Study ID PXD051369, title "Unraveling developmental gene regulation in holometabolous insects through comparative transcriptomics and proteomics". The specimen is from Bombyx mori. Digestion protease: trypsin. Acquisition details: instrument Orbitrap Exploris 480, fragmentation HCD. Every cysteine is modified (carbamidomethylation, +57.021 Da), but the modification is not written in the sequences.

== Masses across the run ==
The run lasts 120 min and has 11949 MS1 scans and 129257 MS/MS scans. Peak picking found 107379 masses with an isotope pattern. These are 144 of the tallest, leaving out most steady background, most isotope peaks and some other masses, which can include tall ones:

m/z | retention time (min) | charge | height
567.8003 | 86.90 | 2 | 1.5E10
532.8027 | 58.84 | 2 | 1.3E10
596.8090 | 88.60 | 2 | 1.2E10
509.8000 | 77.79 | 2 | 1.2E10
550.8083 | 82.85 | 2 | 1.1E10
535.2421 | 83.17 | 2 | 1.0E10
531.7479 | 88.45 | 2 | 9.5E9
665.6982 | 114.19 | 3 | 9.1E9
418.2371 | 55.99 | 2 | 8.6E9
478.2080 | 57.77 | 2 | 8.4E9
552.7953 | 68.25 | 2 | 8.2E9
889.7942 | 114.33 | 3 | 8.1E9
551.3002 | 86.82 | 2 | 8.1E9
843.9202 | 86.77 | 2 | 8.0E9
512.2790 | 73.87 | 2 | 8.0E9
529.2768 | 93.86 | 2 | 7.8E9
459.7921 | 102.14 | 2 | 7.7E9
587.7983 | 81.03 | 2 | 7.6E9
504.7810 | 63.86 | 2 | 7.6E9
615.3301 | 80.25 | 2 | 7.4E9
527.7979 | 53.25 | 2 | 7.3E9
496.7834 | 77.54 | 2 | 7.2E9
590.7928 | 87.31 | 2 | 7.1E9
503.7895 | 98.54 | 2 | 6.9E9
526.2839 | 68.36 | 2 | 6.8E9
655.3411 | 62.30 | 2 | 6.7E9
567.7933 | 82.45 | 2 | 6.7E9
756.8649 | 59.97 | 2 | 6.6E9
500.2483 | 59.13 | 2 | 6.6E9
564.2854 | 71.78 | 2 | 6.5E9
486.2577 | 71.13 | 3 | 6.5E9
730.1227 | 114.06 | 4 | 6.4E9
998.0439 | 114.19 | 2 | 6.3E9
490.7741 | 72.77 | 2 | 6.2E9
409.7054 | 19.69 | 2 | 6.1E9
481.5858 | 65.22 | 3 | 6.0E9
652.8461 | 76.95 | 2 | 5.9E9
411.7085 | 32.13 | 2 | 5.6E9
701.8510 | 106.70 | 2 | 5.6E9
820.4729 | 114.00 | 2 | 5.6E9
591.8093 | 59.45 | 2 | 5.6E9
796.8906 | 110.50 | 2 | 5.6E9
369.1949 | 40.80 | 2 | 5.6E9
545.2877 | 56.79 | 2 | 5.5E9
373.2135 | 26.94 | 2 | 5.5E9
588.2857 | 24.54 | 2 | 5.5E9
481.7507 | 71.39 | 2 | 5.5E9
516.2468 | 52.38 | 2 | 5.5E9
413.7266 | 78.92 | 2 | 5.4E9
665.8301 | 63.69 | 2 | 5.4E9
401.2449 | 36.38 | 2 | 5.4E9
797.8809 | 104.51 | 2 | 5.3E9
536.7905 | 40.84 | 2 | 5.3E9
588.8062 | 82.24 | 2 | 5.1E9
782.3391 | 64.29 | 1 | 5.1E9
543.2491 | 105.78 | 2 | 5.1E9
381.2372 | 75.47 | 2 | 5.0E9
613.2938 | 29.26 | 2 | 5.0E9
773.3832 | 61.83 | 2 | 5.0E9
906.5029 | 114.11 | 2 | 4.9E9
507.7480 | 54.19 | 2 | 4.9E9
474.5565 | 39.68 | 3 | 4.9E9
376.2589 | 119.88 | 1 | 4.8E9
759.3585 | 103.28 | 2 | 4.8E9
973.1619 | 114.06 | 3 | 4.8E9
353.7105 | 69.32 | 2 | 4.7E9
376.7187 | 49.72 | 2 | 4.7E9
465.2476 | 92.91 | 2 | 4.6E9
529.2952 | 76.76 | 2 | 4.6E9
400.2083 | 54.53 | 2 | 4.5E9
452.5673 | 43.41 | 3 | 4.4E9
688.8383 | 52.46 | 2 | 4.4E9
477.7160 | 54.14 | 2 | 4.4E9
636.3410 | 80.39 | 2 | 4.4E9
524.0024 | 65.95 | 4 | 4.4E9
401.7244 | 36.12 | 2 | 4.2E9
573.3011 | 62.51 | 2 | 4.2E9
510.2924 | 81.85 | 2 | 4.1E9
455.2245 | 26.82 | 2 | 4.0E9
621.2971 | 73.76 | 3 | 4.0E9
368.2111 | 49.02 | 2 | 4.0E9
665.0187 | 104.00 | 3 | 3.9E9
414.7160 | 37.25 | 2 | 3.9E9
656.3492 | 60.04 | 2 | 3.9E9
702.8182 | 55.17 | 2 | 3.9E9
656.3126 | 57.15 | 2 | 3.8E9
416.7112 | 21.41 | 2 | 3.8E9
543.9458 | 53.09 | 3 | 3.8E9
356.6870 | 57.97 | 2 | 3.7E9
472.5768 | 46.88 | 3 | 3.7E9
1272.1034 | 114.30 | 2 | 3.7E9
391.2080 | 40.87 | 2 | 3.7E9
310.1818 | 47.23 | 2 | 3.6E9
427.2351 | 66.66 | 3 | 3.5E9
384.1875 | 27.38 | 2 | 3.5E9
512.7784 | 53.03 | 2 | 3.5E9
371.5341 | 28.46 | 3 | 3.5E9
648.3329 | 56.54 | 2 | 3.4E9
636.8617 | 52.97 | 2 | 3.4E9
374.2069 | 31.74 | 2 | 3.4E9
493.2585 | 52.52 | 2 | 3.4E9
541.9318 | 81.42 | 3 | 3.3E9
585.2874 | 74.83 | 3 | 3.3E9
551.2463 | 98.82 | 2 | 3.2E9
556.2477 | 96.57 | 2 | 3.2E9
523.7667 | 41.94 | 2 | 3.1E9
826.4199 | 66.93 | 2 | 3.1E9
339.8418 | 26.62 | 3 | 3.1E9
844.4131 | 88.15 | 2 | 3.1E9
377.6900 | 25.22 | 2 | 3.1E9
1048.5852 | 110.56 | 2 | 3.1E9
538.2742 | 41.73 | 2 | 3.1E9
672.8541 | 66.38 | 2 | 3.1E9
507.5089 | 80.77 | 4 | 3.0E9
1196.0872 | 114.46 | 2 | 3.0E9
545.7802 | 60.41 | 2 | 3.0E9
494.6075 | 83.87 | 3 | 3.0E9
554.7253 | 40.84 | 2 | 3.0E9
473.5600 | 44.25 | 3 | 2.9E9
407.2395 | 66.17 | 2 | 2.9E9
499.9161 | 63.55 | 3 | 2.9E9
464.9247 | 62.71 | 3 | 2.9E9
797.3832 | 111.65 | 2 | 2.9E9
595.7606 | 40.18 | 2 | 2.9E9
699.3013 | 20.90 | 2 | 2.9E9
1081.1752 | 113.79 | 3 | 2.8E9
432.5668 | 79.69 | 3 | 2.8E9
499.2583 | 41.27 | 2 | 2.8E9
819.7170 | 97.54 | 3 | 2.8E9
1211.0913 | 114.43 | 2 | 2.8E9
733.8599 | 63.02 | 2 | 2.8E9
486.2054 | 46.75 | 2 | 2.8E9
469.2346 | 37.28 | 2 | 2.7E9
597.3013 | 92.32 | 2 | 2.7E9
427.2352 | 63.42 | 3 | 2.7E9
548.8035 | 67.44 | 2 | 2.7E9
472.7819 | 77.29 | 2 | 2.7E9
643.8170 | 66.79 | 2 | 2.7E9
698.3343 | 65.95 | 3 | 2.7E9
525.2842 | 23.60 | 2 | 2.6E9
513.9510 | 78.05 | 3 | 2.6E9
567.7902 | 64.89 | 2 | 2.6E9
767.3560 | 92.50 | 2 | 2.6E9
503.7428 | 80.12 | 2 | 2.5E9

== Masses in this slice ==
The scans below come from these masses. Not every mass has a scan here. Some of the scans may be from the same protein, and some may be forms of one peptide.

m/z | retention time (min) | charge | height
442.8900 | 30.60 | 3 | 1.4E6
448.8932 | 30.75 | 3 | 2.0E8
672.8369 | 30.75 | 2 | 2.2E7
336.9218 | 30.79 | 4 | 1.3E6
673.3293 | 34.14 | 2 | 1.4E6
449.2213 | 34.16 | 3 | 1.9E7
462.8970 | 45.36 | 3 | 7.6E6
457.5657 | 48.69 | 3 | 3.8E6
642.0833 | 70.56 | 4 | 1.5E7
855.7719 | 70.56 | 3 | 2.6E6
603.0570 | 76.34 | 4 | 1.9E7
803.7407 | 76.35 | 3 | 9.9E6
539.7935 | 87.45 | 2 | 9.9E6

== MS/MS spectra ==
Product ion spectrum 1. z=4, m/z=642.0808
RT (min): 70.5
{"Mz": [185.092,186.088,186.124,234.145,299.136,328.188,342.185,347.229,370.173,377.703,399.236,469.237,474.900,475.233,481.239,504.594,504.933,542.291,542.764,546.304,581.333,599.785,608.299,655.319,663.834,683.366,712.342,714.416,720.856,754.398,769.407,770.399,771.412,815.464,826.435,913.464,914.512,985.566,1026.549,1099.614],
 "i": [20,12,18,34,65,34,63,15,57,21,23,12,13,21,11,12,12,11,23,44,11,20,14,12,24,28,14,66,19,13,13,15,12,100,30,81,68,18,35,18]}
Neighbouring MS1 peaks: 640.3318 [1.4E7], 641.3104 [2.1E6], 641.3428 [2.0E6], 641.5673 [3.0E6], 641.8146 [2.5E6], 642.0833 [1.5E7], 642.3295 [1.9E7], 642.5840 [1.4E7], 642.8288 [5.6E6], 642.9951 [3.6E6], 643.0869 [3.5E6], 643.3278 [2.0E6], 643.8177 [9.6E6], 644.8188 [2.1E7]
Sequence: RLEFHATNDNKNVLSGSTSFISK (confidence 0.99)
Source protein: Apolipophorin protein (I, G1UIS8)
Peak annotations:
234.145,y2
342.185,b5^2
347.229,y3
377.703,b6^2
399.236,b3
542.764,b9^2
546.304,b4
581.333,y5
599.785,b10^2
655.319,b11-NH3^2
663.834,b11^2
683.366,b5
712.342,b12-NH3^2
720.856,b12^2
754.398,b6
769.407,y7
770.399,b13^2
826.435,y8
913.464,y9
1026.549,y10

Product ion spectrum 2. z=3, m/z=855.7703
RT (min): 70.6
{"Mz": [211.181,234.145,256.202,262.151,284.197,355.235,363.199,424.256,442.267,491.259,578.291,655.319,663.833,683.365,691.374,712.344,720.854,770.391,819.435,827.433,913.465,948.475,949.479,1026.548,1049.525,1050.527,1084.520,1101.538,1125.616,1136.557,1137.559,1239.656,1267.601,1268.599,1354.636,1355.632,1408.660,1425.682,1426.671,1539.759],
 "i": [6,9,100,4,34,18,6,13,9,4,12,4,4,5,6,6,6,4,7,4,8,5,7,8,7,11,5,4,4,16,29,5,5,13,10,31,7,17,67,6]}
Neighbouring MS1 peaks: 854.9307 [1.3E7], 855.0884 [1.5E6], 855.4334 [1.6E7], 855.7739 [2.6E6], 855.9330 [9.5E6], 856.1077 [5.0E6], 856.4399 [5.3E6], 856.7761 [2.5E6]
Same neutral mass as scan 1, at another charge and at about the same time. The peaks in common include that scan's b5, b11^2, b12^2, b13^2, y2, y9 and y10.
Sequence: RLEFHATNDNKNVLSGSTSFISK (confidence 0.90)
Source protein: Apolipophorin protein (I, G1UIS8)
Peak annotations:
234.145,y2
655.319,b11-NH3^2
663.833,b11^2
683.365,b5
712.344,b12-NH3^2
720.854,b12^2
770.391,b13^2
913.465,y9
1026.548,y10
1084.520,b9
1101.538,b20-NH3^2
1125.616,y11
1239.656,y12
1539.759,b13

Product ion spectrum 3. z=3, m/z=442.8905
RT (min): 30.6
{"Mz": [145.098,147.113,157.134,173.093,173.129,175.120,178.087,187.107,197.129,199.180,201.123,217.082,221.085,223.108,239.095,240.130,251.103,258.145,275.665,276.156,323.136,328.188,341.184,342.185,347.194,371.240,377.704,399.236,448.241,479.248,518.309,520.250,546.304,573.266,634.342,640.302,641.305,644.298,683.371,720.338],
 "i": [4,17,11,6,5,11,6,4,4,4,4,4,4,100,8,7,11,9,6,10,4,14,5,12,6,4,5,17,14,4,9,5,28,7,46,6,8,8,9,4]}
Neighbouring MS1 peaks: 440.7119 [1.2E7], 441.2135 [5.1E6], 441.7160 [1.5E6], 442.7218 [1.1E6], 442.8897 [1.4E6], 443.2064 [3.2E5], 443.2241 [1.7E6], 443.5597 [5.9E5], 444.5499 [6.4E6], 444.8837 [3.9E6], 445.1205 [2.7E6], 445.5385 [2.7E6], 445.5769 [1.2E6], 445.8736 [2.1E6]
Relative to scan 1, this peptide measures about 1238.64 Da lighter. The peaks in common include scan 1's b3, b4, b5^2 and b6^2.
Sequence: RLEFHATND[Dehydrated]NK (confidence 0.50) or RLEFHAT[Dehydrated]NDNK (confidence 0.35)
Positional isomers that this scan does not fully resolve.
Source protein: Apolipophorin protein (I, G1UIS8)
Peak annotations for the leading candidate:
147.113,y1
342.185,b5^2
371.240,a3
377.704,b6^2
399.236,b3
518.309,a4
546.304,b4
573.266,y5
644.298,y6

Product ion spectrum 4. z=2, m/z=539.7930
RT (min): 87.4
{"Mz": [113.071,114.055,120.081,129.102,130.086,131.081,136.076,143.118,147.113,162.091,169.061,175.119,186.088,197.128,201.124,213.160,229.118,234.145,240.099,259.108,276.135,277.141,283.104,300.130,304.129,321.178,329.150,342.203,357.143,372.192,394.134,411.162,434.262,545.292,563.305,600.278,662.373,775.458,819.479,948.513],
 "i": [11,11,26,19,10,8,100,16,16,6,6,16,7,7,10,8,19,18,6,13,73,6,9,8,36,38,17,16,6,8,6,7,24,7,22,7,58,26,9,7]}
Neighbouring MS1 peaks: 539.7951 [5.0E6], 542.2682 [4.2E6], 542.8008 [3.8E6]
Sequence: [Delta:H(2)C(2)]-NYIVEISSK (confidence 0.85)
Source protein: Apolipophorin protein (I, G1UIS8)
Peak annotations:
113.071,a1
129.102,y1-H2O
130.086,y1-NH3
136.076,imm(Y)
147.113,y1
201.124,internal IS
213.160,internal IV
229.118,internal VE
234.145,y2
276.135,a2
304.129,b2
321.178,y3
342.203,internal IVE
434.262,y4
545.292,y5-H2O
563.305,y5
662.373,y6
775.458,y7

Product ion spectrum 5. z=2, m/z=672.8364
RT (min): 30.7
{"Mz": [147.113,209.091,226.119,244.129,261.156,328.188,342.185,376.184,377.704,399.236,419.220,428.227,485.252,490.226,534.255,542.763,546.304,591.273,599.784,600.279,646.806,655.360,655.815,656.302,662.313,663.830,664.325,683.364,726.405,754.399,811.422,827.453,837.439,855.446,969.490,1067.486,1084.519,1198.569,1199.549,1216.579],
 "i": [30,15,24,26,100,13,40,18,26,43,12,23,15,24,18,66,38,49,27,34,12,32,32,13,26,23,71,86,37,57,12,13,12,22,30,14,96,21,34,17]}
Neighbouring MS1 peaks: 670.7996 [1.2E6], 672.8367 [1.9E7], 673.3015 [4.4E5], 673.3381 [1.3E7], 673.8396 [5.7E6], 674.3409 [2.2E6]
Relative to scan 1, the neutral mass is about 1220.64 Da lighter. Shared peaks include scan 1's b3, b4, b5, b5^2, b6, b6^2, b9^2 and b10^2.
Sequence: RLEFHATNDNK (confidence 0.99)
Source protein: Apolipophorin protein (I, G1UIS8)
Peak annotations:
147.113,y1
244.129,y2-NH3
261.156,y2
342.185,b5^2
376.184,y3
377.704,b6^2
399.236,b3
419.220,b7-H2O^2
428.227,b7^2
485.252,b8^2
490.226,y4
534.255,b9-NH3^2
542.763,b9^2
546.304,b4
591.273,y5
599.784,b10^2
662.313,y6
663.830,precursor-H2O^2
664.325,precursor-NH3^2
683.364,b5
726.405,a6
754.399,b6
827.453,a7
837.439,b7-H2O
855.446,b7
969.490,b8
1067.486,b9-NH3
1084.519,b9
1198.569,b10

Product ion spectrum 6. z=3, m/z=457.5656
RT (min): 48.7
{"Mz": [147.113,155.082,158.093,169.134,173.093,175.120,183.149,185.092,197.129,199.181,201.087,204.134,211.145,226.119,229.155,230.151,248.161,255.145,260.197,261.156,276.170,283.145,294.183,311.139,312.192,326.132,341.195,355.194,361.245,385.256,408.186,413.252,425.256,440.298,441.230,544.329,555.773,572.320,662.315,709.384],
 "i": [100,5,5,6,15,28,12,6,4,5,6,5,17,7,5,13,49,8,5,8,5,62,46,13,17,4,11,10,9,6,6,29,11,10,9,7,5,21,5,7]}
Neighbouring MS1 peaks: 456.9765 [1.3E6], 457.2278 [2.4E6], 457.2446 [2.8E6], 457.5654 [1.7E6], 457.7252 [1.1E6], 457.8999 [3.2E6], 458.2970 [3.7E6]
Relative to scan 5, this peptide measures about 26.02 Da heavier. Shared peaks include that scan's y1, y2 and y6. Moved by the same mass, divided by the ion's charge: scan 5's b3 to 425.256, b4 to 572.320, b5 to 709.384, b5^2 to 355.194, b7^2 to 441.230.
Sequence: [Delta:H(2)C(2)]-RLEFHATNDNK (confidence 0.70)
Source protein: Apolipophorin protein (I, G1UIS8), if the peptide is right
Peak annotations:
147.113,y1
261.156,y2
355.194,b5^2
425.256,b3
441.230,b7^2
544.329,a4
555.773,b9^2
572.320,b4
662.315,y6
709.384,b5

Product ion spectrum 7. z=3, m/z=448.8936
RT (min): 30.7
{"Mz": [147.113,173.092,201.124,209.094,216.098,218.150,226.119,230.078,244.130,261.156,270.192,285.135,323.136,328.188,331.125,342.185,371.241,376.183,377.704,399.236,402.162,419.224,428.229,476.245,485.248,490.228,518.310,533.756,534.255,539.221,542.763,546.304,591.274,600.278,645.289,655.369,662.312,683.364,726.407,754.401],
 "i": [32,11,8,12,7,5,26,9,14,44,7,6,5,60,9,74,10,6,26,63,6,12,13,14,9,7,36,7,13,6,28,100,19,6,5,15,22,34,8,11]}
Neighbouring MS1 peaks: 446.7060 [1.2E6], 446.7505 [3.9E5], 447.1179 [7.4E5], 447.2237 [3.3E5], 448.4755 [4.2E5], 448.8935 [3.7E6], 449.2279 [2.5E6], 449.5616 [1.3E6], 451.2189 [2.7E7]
Same neutral mass as scan 5, at another charge and at about the same time. The peaks in common include that scan's b8^2, b9^2, y1, y2, y3, y4, y5 and y6.
Sequence: RLEFHATNDNK (confidence 0.99)
Source protein: Apolipophorin protein (I, G1UIS8)
Peak annotations:
147.113,y1
173.092,internal AT
216.098,internal TN
230.078,internal ND
244.130,y2-NH3
261.156,y2
270.192,b2
285.135,internal FH
331.125,internal TND
342.185,b5^2
371.241,a3
376.183,y3
377.704,b6^2
399.236,b3
402.162,internal ATND
419.224,b7-H2O^2
428.229,b7^2
476.245,b8-H2O^2
485.248,b8^2
490.228,y4
518.310,a4
533.756,b9-H2O^2
534.255,b9-NH3^2
542.763,b9^2
546.304,b4
591.274,y5
645.289,y6-NH3
655.369,a5
662.312,y6
683.364,b5
726.407,a6
754.401,b6

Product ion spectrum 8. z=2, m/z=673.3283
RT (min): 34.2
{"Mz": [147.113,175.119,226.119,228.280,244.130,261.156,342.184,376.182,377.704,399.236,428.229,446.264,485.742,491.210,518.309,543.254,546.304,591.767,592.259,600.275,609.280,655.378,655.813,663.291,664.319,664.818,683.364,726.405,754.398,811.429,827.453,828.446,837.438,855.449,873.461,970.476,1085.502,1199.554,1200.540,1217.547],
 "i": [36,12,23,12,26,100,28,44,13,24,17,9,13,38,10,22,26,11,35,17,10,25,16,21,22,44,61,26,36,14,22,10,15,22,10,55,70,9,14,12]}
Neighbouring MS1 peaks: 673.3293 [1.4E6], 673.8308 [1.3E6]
Against scan 7, the neutral mass is about 0.98 Da heavier. Shared peaks include that scan's b5, b5^2, b6, b6^2, b7^2, y1, y2 and y3. Moved by the same mass, divided by the ion's charge: that scan's b8^2 to 485.742, b9^2 to 543.254, y4 to 491.210, y5 to 592.259, y6 to 663.291.
Sequence: RLEFHATN[Deamidated]DNK (confidence 0.99)
Source protein: Apolipophorin protein (I, G1UIS8)
Peak annotations:
147.113,y1
244.130,y2-NH3
261.156,y2
342.184,b5^2
376.182,y3
377.704,b6^2
399.236,b3
428.229,b7^2
485.742,b8^2
491.210,y4
518.309,a4
543.254,b9^2
546.304,b4
591.767,b10-NH3^2
592.259,y5
600.275,b10^2
663.291,y6
664.319,precursor-H2O^2
664.818,precursor-NH3^2
683.364,b5
726.405,a6
754.398,b6
827.453,a7
837.438,b7-H2O
855.449,b7
970.476,b8
1085.502,b9
1199.554,b10

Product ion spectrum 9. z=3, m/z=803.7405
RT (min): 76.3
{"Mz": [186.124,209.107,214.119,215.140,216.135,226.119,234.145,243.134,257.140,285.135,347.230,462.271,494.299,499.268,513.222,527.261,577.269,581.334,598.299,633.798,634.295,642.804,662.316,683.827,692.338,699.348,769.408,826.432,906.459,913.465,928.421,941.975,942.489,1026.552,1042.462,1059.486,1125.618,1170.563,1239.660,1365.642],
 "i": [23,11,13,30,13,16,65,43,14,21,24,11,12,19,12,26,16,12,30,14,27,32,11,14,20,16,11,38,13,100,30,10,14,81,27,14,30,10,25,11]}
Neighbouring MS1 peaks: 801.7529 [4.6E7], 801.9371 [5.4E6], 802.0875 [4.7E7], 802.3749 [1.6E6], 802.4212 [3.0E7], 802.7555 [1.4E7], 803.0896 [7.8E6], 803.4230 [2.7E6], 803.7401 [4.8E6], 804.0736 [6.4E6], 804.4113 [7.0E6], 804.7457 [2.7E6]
Relative to scan 2, the neutral mass is about 156.09 Da lighter. Recurring here: scan 2's y2, y9, y10, y11 and y12. Moved by the same mass, divided by the ion's charge: that scan's b9 to 928.421 (b8 here), b12^2 to 642.804 (b11^2 here), b13^2 to 692.338 (b12^2 here).
Sequence: LEFHATNDNKNVLSGSTSFISK (confidence 0.99)
Source protein: Apolipophorin protein (I, G1UIS8)
Peak annotations:
186.124,internal NV-CO
214.119,internal NV
215.140,a2
216.135,y2-H2O
234.145,y2
243.134,b2
257.140,internal FH-CO
285.135,internal FH
347.230,y3
494.299,y4
499.268,a4
513.222,b9-NH3^2
527.261,b4
577.269,b10-NH3^2
581.334,y5
598.299,b5
633.798,b11-H2O^2
634.295,b11-NH3^2
642.804,b11^2
683.827,b12-NH3^2
692.338,b12^2
699.348,b6
769.408,y7
826.432,y8
906.459,y17^2
913.465,y9
928.421,b8
941.975,y18^2
1026.552,y10
1042.462,b9
1125.618,y11
1170.563,b10
1239.660,y12

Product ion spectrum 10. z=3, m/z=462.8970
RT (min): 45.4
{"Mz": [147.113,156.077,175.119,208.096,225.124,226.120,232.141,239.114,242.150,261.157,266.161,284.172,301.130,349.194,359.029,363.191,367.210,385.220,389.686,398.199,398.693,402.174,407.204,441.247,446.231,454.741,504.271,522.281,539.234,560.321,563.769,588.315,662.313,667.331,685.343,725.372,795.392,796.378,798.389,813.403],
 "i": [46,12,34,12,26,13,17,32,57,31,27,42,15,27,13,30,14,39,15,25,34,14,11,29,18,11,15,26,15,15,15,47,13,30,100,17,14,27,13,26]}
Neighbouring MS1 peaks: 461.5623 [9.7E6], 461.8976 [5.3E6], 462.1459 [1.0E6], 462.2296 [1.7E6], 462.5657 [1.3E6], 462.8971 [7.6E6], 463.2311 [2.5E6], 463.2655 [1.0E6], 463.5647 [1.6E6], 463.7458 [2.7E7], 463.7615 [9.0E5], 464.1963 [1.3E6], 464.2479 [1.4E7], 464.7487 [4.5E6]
Relative to scan 7, this peptide measures about 42.01 Da heavier. Recurring here: that scan's y1, y2 and y6. Moved by the same mass, divided by the ion's charge: scan 7's b3 to 441.247, b4 to 588.315, b5 to 725.372, b5^2 to 363.191, b9^2 to 563.769.
Sequence: [Acetyl]-RLEFHATNDNK (confidence 0.75)
Source protein: Apolipophorin protein (I, G1UIS8), if the peptide is right
Peak annotations:
147.113,y1
261.157,y2
363.191,b5^2
441.247,b3
560.321,a4
563.769,b9^2
588.315,b4
662.313,y6
725.372,b5

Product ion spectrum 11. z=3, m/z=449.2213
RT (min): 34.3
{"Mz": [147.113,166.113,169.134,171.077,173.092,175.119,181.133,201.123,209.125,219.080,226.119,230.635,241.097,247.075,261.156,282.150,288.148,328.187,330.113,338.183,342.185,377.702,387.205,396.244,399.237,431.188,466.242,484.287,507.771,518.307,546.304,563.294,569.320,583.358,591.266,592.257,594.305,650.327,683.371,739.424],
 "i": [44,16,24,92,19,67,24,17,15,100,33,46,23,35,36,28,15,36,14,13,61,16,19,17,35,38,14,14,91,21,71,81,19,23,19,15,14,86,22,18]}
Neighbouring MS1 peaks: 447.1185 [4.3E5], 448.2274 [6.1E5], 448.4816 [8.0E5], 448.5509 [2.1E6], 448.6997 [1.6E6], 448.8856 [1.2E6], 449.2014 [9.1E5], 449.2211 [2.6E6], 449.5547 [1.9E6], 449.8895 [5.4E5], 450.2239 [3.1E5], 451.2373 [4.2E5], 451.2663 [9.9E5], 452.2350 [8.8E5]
The same neutral mass as scan 8, at another charge and at about the same time. The peaks in common include scan 8's b3, b4, b5^2, b6^2, y1, y2 and y5.
Sequence: RLEFHATN[Deamidated]DNK (confidence 0.90) or RLEFHATNDN[Deamidated]K (confidence 0.05)
Positional isomers that this scan does not fully resolve.
Source protein: Apolipophorin protein (I, G1UIS8)
Peak annotations for the leading candidate:
147.113,y1
261.156,y2
342.185,b5^2
377.702,b6^2
399.237,b3
518.307,a4
546.304,b4
591.266,b10-H2O^2
592.257,y5

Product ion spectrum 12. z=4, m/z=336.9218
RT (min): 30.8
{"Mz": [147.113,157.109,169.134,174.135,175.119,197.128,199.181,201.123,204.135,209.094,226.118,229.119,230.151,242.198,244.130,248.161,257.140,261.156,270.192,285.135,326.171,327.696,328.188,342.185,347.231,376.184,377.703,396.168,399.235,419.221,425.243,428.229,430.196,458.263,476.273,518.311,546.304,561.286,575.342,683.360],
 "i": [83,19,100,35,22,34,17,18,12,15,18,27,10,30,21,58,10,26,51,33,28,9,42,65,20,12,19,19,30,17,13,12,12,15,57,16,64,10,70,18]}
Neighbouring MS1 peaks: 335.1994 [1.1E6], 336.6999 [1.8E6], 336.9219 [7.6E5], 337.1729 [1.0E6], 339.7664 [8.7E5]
The same neutral mass as scan 5, at another charge and at about the same time. Recurring here: scan 5's b4, b5, b5^2, b6^2, b7^2, y1, y2 and y3.
Sequence: RLEFHATNDNK (confidence 0.99)
Source protein: Apolipophorin protein (I, G1UIS8)
Peak annotations:
147.113,y1
242.198,a2
244.130,y2-NH3
261.156,y2
270.192,b2
342.185,b5^2
376.184,y3
377.703,b6^2
399.235,b3
419.221,b7-H2O^2
428.229,b7^2
518.311,a4
546.304,b4
683.360,b5

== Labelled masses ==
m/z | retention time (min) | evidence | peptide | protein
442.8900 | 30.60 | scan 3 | RLEFHATND[Dehydrated]NK (site uncertain) | I
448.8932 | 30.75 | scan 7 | RLEFHATNDNK | I
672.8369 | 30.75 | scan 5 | RLEFHATNDNK | I
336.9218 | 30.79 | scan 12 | RLEFHATNDNK | I
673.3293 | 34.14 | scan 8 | RLEFHATN[Deamidated]DNK | I
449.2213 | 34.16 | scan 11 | RLEFHATN[Deamidated]DNK (site uncertain) | I
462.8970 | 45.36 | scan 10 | [Acetyl]-RLEFHATNDNK (uncertain) | I, if the peptide is right
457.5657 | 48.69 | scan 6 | [Delta:H(2)C(2)]-RLEFHATNDNK (uncertain) | I, if the peptide is right
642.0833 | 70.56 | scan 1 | RLEFHATNDNKNVLSGSTSFISK | I
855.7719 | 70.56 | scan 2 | RLEFHATNDNKNVLSGSTSFISK | I
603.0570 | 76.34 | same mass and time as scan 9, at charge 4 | LEFHATNDNKNVLSGSTSFISK | I
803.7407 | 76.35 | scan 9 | LEFHATNDNKNVLSGSTSFISK | I
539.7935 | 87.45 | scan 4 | [Delta:H(2)C(2)]-NYIVEISSK | I

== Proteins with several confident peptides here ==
- Scans 1, 2, 3, 4, 5, 7, 8, 9, 11 and 12: 4 peptides of Apolipophorin protein (I, G1UIS8). These scans cover residues 1950-1958 and 1965-1987 of its 3317 residues. Scans 6 and 10 may belong here too.